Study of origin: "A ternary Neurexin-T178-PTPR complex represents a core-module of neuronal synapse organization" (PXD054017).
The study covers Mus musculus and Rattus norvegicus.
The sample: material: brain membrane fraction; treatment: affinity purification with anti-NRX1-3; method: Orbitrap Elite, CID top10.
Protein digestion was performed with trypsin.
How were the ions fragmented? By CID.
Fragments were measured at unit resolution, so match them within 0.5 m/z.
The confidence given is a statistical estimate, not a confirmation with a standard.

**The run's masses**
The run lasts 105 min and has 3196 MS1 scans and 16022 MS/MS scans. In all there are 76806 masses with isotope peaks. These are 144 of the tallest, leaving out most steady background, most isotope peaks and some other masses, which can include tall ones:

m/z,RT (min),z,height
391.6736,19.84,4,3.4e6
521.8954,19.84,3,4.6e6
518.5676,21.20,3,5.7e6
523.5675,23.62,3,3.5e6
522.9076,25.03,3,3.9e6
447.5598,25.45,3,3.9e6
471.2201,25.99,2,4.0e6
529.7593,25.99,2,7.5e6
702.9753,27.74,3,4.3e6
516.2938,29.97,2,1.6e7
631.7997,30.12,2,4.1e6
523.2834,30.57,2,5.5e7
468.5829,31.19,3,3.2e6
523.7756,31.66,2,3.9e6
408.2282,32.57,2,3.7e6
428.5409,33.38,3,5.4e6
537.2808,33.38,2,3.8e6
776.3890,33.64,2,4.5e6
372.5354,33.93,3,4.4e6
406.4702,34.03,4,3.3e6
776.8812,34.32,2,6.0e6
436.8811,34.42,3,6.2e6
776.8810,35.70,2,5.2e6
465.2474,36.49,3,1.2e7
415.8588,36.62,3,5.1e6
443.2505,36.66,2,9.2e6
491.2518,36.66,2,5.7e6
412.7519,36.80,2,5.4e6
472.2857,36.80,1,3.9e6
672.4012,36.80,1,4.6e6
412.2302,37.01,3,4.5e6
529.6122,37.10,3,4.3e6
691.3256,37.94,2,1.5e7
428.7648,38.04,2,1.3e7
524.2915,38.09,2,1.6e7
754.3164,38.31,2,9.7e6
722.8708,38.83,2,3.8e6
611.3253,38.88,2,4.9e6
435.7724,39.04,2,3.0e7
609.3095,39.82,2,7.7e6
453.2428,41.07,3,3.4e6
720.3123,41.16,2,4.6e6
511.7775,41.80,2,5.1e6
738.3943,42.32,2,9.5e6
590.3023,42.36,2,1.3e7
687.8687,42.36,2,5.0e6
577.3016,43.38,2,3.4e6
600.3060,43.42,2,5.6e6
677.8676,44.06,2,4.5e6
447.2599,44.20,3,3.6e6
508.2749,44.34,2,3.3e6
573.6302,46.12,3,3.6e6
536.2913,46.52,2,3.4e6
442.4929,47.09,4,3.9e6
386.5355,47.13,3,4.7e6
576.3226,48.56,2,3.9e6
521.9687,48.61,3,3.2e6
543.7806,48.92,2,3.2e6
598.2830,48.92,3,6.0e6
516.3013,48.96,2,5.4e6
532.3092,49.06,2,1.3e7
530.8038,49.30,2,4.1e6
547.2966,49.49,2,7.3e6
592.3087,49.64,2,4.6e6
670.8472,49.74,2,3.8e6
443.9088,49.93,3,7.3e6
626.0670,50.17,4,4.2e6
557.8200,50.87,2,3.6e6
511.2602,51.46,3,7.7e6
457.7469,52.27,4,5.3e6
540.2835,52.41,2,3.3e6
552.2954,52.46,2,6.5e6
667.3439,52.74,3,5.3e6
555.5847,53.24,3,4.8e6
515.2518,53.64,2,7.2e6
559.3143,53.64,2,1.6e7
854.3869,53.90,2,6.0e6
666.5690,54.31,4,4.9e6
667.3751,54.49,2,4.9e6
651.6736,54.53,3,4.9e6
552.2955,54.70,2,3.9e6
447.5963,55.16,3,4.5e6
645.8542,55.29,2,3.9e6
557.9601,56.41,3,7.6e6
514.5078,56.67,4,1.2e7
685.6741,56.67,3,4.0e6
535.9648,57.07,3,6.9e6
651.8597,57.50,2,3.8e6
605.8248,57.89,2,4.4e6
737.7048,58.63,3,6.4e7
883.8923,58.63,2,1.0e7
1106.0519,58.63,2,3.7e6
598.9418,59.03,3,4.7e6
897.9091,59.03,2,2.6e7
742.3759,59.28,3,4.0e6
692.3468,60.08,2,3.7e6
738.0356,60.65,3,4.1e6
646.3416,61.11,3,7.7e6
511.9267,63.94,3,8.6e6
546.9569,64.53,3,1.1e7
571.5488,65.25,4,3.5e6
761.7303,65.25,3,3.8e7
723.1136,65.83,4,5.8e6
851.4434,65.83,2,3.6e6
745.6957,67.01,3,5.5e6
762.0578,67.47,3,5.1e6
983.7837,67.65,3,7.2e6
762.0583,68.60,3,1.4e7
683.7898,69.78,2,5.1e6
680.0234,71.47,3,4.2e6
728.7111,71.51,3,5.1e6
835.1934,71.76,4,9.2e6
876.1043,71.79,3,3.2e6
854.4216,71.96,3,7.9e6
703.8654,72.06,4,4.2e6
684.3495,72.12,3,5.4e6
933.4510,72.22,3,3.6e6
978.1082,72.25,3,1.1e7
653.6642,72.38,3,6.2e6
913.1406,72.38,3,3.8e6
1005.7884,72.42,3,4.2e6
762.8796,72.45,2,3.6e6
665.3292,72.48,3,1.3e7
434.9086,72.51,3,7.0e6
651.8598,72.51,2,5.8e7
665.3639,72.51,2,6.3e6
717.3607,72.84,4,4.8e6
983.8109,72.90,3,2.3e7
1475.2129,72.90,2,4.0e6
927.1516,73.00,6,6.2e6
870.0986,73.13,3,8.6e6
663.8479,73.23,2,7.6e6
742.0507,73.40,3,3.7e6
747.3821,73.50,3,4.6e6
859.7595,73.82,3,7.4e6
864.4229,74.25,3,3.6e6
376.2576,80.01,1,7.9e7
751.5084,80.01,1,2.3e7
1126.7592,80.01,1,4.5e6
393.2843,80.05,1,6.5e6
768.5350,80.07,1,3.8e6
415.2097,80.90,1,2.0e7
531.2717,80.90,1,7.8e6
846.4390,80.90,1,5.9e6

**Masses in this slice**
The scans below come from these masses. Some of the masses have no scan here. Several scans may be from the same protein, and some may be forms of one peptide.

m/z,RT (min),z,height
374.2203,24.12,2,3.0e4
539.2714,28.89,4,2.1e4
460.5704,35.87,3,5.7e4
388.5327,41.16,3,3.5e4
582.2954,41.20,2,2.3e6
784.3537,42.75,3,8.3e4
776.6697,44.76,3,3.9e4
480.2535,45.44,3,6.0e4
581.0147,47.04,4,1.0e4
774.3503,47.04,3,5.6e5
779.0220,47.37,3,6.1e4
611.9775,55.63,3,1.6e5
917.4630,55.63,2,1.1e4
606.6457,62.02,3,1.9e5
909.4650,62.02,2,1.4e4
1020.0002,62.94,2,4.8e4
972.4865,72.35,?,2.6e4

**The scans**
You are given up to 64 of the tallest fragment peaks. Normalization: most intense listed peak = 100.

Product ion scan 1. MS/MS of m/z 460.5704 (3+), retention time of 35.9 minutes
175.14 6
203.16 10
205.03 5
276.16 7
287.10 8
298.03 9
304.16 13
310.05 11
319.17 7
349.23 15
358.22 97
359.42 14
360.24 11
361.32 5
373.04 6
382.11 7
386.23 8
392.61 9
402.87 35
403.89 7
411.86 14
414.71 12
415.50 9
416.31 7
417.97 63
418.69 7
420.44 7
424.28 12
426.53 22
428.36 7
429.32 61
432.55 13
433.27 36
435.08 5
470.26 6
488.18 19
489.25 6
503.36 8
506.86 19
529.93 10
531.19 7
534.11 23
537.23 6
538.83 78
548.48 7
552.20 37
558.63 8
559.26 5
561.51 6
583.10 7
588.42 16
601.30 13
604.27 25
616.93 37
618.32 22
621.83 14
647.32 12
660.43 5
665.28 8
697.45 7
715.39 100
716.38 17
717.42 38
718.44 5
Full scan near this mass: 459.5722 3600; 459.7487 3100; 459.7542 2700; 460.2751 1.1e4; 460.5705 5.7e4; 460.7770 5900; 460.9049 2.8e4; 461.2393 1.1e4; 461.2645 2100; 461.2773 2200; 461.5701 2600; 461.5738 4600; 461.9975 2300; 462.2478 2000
Identified fragments: 205.03 is b2, 276.16 is a3, 304.16 is b3, 358.22 is y6++, 414.71 is y7++, 531.19 is y4, 534.11 is b5-H2O, 538.83 is y9++, 552.20 is b5, 588.42 is y10++, 601.30 is y5-NH3, 616.93 is y11++, 618.32 is y5, 647.32 is b6-H2O, 665.28 is b6, 715.39 is y6, 716.38 is y6 isotope
Ranked matches:
* M[Oxidation]GVM[Oxidation]TLPSDLRK [almost certain, 99%]
Source protein: Liprin-alpha-2 (Ppfia2, Q8BSS9) (or a close relative)

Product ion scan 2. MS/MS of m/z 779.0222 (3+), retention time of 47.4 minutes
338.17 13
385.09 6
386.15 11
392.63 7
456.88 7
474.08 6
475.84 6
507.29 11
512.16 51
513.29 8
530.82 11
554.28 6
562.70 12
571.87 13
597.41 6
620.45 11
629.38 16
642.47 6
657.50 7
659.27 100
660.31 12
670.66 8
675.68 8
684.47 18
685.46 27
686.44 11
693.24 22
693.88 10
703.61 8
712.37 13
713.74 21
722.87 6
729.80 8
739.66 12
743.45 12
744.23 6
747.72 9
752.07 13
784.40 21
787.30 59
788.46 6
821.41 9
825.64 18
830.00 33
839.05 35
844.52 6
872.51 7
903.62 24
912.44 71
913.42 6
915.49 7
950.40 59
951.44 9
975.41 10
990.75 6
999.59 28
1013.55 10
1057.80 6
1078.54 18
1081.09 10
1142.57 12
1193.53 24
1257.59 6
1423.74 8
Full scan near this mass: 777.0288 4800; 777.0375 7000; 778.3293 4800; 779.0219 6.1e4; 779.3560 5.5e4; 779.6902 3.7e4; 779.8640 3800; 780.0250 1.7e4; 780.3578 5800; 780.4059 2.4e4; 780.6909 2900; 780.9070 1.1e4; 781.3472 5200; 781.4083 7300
Identified fragments: 338.17 is y2, 386.15 is b3, 392.63 is b7++, 456.88 is b8++, 475.84 is y6++, 507.29 is b9++, 512.16 is y3, 513.29 is y3 isotope, 554.28 is b5, 562.70 is b10-H2O++, 571.87 is b10++, 597.41 is y8++, 620.45 is b11-H2O++, 629.38 is b11++, 659.27 is y4, 660.31 is y4 isotope, 684.47 is b12-H2O++, 685.46 is b6, 686.44 is b6 isotope, 693.24 is b12++, 712.37 is y10++, 784.40 is b7, 787.30 is y5, 788.46 is y5 isotope, 830.00 is b14-H2O++, 839.05 is b14++, 903.62 is b15-H2O++, 912.44 is b8 or b15++, 950.40 is y6, 951.44 is y6 isotope, 975.41 is y15++, 999.59 is b16++, 1013.55 is b9, 1078.54 is y7, 1081.09 is b17++, 1142.57 is b10, 1193.53 is y8, 1257.59 is b11, 1423.74 is y10
Ranked matches:
* TQRPAMVQTEDQYQFC[Propionamide]YR [highly likely, 90%]
Source protein: Receptor-type tyrosine-protein phosphatase delta (Ptprd, Q64487)

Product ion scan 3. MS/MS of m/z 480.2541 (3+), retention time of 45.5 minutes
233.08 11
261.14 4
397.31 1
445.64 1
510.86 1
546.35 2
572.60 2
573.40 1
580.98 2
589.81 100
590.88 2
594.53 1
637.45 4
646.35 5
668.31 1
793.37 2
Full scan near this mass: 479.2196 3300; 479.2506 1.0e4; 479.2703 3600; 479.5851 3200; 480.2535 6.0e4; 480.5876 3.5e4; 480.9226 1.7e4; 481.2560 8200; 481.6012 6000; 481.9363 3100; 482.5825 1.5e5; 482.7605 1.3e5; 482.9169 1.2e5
Identified fragments: 233.08 is a2, 261.14 is b2, 546.35 is y9++, 589.81 is y10++, 637.45 is y11-H2O++, 793.37 is y6
Ranked matches:
* FISANLPC[Carbamidomethyl]NKFK [highly likely, 90%]
Source protein: Receptor-type tyrosine-protein phosphatase delta (Ptprd, Q64487) (or a close relative)

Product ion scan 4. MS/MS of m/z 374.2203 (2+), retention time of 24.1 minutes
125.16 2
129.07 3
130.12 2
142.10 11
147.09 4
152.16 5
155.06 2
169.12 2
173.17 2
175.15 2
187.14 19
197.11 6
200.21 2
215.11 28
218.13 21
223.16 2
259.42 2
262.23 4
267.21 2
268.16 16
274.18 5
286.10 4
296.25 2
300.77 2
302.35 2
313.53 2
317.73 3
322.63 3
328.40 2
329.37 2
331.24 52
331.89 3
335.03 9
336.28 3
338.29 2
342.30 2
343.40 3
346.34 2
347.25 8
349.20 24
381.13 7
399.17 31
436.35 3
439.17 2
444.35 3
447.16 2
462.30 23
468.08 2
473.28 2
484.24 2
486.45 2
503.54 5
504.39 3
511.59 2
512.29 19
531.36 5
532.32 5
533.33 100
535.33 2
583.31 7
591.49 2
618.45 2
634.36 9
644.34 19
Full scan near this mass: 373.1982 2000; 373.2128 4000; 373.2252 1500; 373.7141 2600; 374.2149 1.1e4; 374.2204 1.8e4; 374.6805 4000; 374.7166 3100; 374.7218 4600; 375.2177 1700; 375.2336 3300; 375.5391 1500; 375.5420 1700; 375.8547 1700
Identified fragments: 187.14 is a2, 197.11 is b2-H2O, 215.11 is b2, 262.23 is y2, 267.21 is y5++, 268.16 is b3-H2O, 286.10 is b3, 317.73 is y6++, 331.24 is y3-H2O, 349.20 is y3, 399.17 is b4, 444.35 is y4-H2O, 462.30 is y4, 533.33 is y5, 634.36 is y6
Ranked matches:
* LTALSSR [almost certain, 99%]
Source protein: Liprin-alpha-2 (Ppfia2, Q8BSS9)

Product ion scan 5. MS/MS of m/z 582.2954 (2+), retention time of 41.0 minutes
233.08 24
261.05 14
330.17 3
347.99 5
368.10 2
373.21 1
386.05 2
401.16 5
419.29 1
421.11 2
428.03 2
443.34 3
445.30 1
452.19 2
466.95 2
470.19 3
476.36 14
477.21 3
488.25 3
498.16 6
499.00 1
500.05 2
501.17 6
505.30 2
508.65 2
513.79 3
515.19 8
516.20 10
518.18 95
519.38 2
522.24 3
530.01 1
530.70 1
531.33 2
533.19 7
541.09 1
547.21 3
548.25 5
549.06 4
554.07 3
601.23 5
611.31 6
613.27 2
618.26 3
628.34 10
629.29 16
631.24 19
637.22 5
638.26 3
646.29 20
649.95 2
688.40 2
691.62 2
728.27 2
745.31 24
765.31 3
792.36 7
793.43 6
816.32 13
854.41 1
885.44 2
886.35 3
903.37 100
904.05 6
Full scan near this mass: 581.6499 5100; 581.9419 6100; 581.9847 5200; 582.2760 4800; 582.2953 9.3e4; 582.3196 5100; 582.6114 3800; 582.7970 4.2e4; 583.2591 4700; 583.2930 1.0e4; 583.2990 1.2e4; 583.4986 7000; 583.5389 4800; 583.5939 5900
Identified fragments: 233.08 is a2, 261.05 is y2 or b2, 330.17 is b3-H2O, 347.99 is b3, 401.16 is b4-H2O, 421.11 is y3, 501.17 is y4-NH3, 508.65 is y9++, 515.19 is b5-H2O, 516.20 is b5-NH3, 518.18 is y4, 533.19 is b5, 618.26 is a6, 628.34 is b6-H2O, 629.29 is b6-NH3, 631.24 is y5, 646.29 is b6, 745.31 is y6, 816.32 is y7, 903.37 is y8
Ranked matches:
* FISANLPC[Carbamidomethyl]NK [almost certain, 99%]
Source protein: Receptor-type tyrosine-protein phosphatase delta (Ptprd, Q64487) (or a close relative)

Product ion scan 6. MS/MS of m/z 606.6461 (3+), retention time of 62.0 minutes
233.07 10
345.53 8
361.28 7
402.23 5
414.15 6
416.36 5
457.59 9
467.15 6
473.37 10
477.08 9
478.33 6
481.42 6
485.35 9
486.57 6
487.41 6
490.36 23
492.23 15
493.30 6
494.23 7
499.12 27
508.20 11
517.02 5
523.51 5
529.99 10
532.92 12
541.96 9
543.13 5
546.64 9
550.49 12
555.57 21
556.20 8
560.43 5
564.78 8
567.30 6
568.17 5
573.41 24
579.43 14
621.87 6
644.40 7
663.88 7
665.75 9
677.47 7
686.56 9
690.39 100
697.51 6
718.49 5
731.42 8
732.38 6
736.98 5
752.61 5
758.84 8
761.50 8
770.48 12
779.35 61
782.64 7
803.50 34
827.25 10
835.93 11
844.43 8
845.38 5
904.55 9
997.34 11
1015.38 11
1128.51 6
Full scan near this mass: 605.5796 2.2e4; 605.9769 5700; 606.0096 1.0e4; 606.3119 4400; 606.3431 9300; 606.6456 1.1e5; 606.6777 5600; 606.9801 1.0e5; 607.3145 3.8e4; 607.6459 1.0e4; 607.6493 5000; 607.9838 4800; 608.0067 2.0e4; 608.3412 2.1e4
Identified fragments: 233.07 is a2, 361.28 is y3, 402.23 is y7++, 414.15 is b6++, 457.59 is b7++, 492.23 is y4, 493.30 is y4 isotope, 508.20 is b8++, 556.20 is b9-NH3++ or b9-H2O++, 564.78 is b9++, 621.87 is y11++, 663.88 is b11++, 677.47 is y12-H2O++, 686.56 is y12++, 690.39 is y6, 770.48 is y13-H2O++, 779.35 is y13++, 803.50 is y7, 827.25 is b6, 835.93 is y14++, 904.55 is y8, 997.34 is b8-H2O, 1015.38 is b8, 1128.51 is b9
Ranked matches:
* M[Oxidation]LWEHNSTIVVMLTK [almost certain, 99%]
Source protein: Receptor-type tyrosine-protein phosphatase delta (Ptprd, Q64487)

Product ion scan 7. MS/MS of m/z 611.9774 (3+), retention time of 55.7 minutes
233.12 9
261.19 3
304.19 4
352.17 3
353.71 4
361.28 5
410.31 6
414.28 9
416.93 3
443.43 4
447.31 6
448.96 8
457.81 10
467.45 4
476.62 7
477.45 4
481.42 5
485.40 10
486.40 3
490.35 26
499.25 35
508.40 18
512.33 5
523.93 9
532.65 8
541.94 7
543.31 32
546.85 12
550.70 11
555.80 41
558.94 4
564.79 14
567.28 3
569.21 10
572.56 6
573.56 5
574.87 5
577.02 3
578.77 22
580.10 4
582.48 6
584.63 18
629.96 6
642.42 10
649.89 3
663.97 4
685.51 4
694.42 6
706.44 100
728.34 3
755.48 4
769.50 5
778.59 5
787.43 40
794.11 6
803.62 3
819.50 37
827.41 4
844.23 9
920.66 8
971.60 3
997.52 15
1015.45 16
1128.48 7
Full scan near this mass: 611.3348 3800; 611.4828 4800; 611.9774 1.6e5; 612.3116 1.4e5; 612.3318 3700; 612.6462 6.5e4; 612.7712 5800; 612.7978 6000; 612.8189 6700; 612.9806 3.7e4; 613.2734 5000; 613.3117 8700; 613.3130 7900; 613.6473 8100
Relative to scan 6, this peptide measures about 15.99 Da heavier. The peaks in common include scan 6's b6, b6++, b7++, b8, b9, b9++, b11++ and y3. Shifted by that mass, divided by the ion's charge: scan 6's y6 to 706.44, y7 to 819.50, y7++ to 410.31, y8 to 920.66, y11++ to 629.96.
Identified fragments: 233.12 is a2, 261.19 is b2, 361.28 is y3, 410.31 is y7++, 414.28 is b6++, 447.31 is b3, 448.96 is b7-H2O++, 457.81 is b7++, 490.35 is y4-H2O, 499.25 is b8-H2O++, 508.40 is y4 or b8++, 555.80 is b9-H2O++, 564.79 is b9++, 629.96 is y11++, 663.97 is b11++, 694.42 is y12++, 706.44 is y6, 787.43 is y13++, 794.11 is b13++, 819.50 is y7, 827.41 is b6, 844.23 is y14++, 920.66 is y8, 997.52 is b8-H2O, 1015.45 is b8, 1128.48 is b9
Ranked matches:
* M[Oxidation]LWEHNSTIVVM[Oxidation]LTK [almost certain, 99%]
Source protein: Receptor-type tyrosine-protein phosphatase delta (Ptprd, Q64487)

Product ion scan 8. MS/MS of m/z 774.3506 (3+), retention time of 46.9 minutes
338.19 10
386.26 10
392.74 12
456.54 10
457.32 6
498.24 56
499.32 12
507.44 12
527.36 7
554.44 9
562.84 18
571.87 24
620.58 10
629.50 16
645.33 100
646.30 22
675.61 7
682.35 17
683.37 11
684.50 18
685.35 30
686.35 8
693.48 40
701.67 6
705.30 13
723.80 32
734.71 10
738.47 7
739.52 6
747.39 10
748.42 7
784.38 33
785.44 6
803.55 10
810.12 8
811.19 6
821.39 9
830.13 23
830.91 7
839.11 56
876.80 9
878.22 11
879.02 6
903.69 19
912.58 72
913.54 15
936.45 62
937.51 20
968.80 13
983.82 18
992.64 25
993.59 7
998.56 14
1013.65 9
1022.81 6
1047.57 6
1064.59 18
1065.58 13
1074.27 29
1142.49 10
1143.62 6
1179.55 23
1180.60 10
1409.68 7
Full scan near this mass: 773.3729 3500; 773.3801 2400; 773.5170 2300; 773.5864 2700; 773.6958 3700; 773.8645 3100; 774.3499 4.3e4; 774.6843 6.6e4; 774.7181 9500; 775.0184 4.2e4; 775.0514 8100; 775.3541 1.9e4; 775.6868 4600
Compared with scan 2, the neutral mass is about 14.01 Da lighter. Shared peaks include that scan's b9, b9++, b10, b10++, b11++, b12++, b14++ and y2. Shifted by that mass, divided by the ion's charge: that scan's b16++ to 992.64, b17++ to 1074.27, y3 to 498.24, y4 to 645.33, y6 to 936.45.
Identified fragments: 338.19 is y2, 386.26 is b3, 392.74 is b7++, 498.24 is y3, 499.32 is y3 isotope, 507.44 is b9++, 554.44 is b5, 562.84 is b10-H2O++, 571.87 is b10++, 620.58 is b11-H2O++, 629.50 is b11++, 645.33 is y4, 646.30 is y4 isotope, 684.50 is b12-H2O++, 685.35 is b6, 686.35 is b6 isotope, 693.48 is b12++, 705.30 is y10++, 784.38 is b7, 785.44 is b7 isotope, 810.12 is y12-H2O++, 830.13 is b14-H2O++, 839.11 is b14++, 903.69 is b15-H2O++, 912.58 is b15++ or b8, 936.45 is y6, 937.51 is y6 isotope, 968.80 is y15++, 992.64 is b16++, 1013.65 is b9, 1047.57 is y7-NH3, 1064.59 is y7, 1065.58 is y7 isotope, 1074.27 is b17++, 1142.49 is b10, 1143.62 is b10 isotope, 1179.55 is y8, 1180.60 is y8 isotope, 1409.68 is y10
Ranked matches:
* TQRPAMVQTEDQYQFC[Carbamidomethyl]YR [almost certain, 99%]
Source protein: Receptor-type tyrosine-protein phosphatase delta (Ptprd, Q64487)

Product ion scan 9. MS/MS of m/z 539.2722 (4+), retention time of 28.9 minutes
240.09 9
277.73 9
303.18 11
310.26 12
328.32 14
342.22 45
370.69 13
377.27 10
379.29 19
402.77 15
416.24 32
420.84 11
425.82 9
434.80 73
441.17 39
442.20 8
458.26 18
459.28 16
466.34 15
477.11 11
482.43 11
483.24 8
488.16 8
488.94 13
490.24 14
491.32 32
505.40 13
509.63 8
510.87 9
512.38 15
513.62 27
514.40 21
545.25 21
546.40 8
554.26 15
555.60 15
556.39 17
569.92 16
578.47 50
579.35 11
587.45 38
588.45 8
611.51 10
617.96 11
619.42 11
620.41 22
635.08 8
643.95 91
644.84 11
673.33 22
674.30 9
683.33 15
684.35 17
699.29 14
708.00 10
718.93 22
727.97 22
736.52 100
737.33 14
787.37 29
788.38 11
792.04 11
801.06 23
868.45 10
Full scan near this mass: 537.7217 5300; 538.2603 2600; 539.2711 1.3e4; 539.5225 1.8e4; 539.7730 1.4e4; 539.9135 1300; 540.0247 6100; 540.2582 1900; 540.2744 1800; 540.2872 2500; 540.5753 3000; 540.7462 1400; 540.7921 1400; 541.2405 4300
Identified fragments: 277.73 is b4++, 303.18 is y2, 342.22 is b5++, 370.69 is b6++, 416.24 is y3, 434.80 is b7++, 441.17 is b3, 442.20 is b3 isotope, 491.32 is b8++, 545.25 is y4, 546.40 is y4 isotope, 554.26 is b4, 587.45 is y9++, 620.41 is b10++, 635.08 is y10-H2O++, 643.95 is y10++, 673.33 is y5, 674.30 is y5 isotope, 683.33 is b5, 684.35 is b11++, 708.00 is y11++, 736.52 is y12++, 787.37 is y6, 788.38 is y6 isotope, 801.06 is y13++, 868.45 is b7
Ranked matches:
* M[Oxidation]RHLEGQLEEKNQELQR [almost certain, 99%]
Source protein: Liprin-alpha-2 (Ppfia2, Q8BSS9)

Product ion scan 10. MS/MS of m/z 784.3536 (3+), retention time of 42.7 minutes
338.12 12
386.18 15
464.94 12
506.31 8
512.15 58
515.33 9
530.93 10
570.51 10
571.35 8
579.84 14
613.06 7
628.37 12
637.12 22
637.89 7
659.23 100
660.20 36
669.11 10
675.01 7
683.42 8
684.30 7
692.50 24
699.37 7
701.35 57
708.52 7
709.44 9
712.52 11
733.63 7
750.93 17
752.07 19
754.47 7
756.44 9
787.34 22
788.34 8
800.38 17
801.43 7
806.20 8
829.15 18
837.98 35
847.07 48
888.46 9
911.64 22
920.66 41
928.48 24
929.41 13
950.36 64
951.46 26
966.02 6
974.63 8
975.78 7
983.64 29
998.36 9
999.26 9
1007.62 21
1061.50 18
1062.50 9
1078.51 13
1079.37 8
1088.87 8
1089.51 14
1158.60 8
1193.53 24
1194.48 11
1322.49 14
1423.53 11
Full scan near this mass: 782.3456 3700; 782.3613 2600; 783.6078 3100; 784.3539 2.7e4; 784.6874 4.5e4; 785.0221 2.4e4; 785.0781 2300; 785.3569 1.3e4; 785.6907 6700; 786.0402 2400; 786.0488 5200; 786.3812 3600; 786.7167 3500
Compared with scan 2, this peptide measures about 15.99 Da heavier. Shared peaks include scan 2's y3, y4, y5, y6, y7, y8, y10 and y10++. Moved by the same mass, divided by the ion's charge: that scan's b7 to 800.38, b8++ to 464.94, b9++ to 515.33, b10 to 1158.60, b10++ to 579.84.
Identified fragments: 338.12 is y2, 386.18 is b3, 464.94 is b8++, 506.31 is b9-H2O++, 512.15 is y3, 515.33 is b9++, 579.84 is b10++, 628.37 is b11-H2O++, 659.23 is y4, 660.20 is y4 isotope, 683.42 is b6-H2O, 692.50 is b12-H2O++, 701.35 is b6 or b12++, 712.52 is y10++, 750.93 is y17+++, 787.34 is y5, 788.34 is y5 isotope, 800.38 is b7, 801.43 is b7 isotope, 837.98 is b14-H2O++, 847.07 is b14++, 911.64 is b15-H2O++, 920.66 is b15++, 928.48 is b8, 929.41 is b8 isotope, 950.36 is y6, 951.46 is y6 isotope, 974.63 is y15-H2O++, 983.64 is y15++, 998.36 is b16-H2O++, 1007.62 is b16++, 1061.50 is y16++, 1078.51 is y7, 1079.37 is y7 isotope, 1088.87 is b17++, 1158.60 is b10, 1193.53 is y8, 1194.48 is y8 isotope, 1322.49 is y9, 1423.53 is y10
Ranked matches:
* TQRPAM[Oxidation]VQTEDQYQFC[Propionamide]YR [highly likely, 85%]
* something else [less likely, 15%]
Source protein: Receptor-type tyrosine-protein phosphatase delta (Ptprd, Q64487)

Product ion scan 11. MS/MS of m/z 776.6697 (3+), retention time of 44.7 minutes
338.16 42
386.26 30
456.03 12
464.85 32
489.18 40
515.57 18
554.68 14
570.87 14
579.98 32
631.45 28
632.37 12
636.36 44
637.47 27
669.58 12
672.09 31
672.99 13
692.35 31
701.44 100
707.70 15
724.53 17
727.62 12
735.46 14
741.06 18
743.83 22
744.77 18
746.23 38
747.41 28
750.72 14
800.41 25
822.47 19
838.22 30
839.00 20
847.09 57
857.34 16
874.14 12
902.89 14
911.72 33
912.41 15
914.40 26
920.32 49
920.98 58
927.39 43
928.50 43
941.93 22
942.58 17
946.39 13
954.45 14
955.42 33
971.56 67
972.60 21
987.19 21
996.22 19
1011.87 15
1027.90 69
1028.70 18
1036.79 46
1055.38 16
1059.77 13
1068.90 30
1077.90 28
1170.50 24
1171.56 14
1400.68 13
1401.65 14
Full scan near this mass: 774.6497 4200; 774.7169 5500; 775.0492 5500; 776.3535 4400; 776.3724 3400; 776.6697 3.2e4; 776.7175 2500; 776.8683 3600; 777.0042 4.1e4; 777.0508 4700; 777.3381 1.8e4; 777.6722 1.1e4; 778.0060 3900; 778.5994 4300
Compared with scan 8, this peptide measures about 6.96 Da heavier. The peaks in common include scan 8's b3 and y2. Moved by the same mass, divided by the ion's charge: that scan's b16++ to 996.22, b17++ to 1077.90.
Identified fragments: 338.16 is y2, 386.26 is b3, 464.85 is b8++, 489.18 is y3, 515.57 is b9++, 570.87 is b10-H2O++, 579.98 is b10++, 636.36 is y4, 701.44 is b12++ or b6, 746.23 is y5-H2O, 800.41 is b7, 847.09 is b14++, 914.40 is y14-H2O++, 920.32 is b15++, 927.39 is y6, 928.50 is b8, 987.19 is b16-H2O++, 996.22 is b16++, 1055.38 is y7, 1077.90 is b17++, 1170.50 is y8, 1171.56 is y8 isotope, 1400.68 is y10, 1401.65 is b12
Ranked matches:
* TQRPAM[Oxidation]VQTEDQYQFC[Trioxidation]YR [highly likely, 85%]
* something else [less likely, 15%]
Source protein: Receptor-type tyrosine-protein phosphatase delta (Ptprd, Q64487)

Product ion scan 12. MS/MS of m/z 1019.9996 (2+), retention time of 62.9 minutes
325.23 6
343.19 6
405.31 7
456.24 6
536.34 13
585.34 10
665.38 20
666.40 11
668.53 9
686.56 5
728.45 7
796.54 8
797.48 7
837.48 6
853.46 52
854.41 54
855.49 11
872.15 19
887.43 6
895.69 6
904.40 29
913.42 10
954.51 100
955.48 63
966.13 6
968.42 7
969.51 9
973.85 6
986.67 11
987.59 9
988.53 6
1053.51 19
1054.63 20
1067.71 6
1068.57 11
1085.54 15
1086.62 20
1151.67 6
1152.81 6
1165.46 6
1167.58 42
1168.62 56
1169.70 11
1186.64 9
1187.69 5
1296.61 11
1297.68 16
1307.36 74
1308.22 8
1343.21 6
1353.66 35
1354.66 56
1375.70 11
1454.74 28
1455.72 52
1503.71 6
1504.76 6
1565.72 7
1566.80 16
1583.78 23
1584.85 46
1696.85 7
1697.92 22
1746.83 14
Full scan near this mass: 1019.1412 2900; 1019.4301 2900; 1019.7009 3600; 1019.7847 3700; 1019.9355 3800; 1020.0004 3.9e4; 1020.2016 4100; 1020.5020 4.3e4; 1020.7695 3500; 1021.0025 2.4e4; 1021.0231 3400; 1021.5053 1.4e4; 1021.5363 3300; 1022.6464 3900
Identified fragments: 325.23 is b3-H2O, 343.19 is b3, 405.31 is y3-H2O, 456.24 is b4, 536.34 is y4, 585.34 is b5, 665.38 is y5, 666.40 is y5 isotope, 668.53 is y12-H2O++ or b6-H2O, 686.56 is b6, 796.54 is y6, 853.46 is y7, 854.41 is b8-H2O, 913.42 is y16++, 954.51 is y8, 955.48 is y8 isotope, 968.42 is b9-H2O, 969.51 is b9-NH3, 1053.51 is y9, 1067.71 is b10-H2O, 1068.57 is b10-NH3, 1085.54 is b10, 1167.58 is y10, 1168.62 is b11-H2O, 1169.70 is b11-H2O isotope, 1186.64 is b11, 1187.69 is b11 isotope, 1296.61 is y11, 1353.66 is y12, 1454.74 is y13, 1503.71 is b14, 1504.76 is b14 isotope, 1565.72 is y14-H2O, 1566.80 is y14-NH3, 1583.78 is y14, 1696.85 is y15
Ranked matches:
* LTQIETGENVTGMELEFK [almost certain, 99%]
Source protein: Receptor-type tyrosine-protein phosphatase delta (Ptprd, Q64487)

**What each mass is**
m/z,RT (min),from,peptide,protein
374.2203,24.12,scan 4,LTALSSR,Ppfia2
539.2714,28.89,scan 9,M[Oxidation]RHLEGQLEEKNQELQR,Ppfia2
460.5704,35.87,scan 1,M[Oxidation]GVM[Oxidation]TLPSDLRK,Ppfia2 (or a close relative)
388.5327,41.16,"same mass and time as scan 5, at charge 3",FISANLPC[Carbamidomethyl]NK,Ptprd (or a close relative)
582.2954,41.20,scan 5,FISANLPC[Carbamidomethyl]NK,Ptprd (or a close relative)
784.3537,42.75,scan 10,TQRPAM[Oxidation]VQTEDQYQFC[Propionamide]YR,Ptprd
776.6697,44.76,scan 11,TQRPAM[Oxidation]VQTEDQYQFC[Trioxidation]YR,Ptprd
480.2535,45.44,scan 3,FISANLPC[Carbamidomethyl]NKFK,Ptprd (or a close relative)
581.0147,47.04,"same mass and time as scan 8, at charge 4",TQRPAMVQTEDQYQFC[Carbamidomethyl]YR,Ptprd
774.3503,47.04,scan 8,TQRPAMVQTEDQYQFC[Carbamidomethyl]YR,Ptprd
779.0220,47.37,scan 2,TQRPAMVQTEDQYQFC[Propionamide]YR,Ptprd
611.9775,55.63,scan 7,M[Oxidation]LWEHNSTIVVM[Oxidation]LTK,Ptprd
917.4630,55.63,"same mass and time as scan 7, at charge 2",M[Oxidation]LWEHNSTIVVM[Oxidation]LTK,Ptprd
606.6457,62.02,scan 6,M[Oxidation]LWEHNSTIVVMLTK,Ptprd
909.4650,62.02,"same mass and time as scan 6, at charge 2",M[Oxidation]LWEHNSTIVVMLTK,Ptprd
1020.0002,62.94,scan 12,LTQIETGENVTGMELEFK,Ptprd
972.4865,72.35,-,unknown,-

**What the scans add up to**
- Scans 1, 4 and 9: 3 peptides of Liprin-alpha-2 (Ppfia2, Q8BSS9). These scans cover residues 291-297, 434-450 and 739-750 of its 1257 residues. 1 of the peptides could also come from a close relative.
- Scans 2, 3, 5, 6, 7, 8, 10, 11 and 12: 5 peptides of Receptor-type tyrosine-protein phosphatase delta (Ptprd, Q64487). These scans cover residues 1632-1649, 1661-1672, 1731-1745 and 1881-1898 of its 1912 residues. 2 of the peptides could also come from a close relative.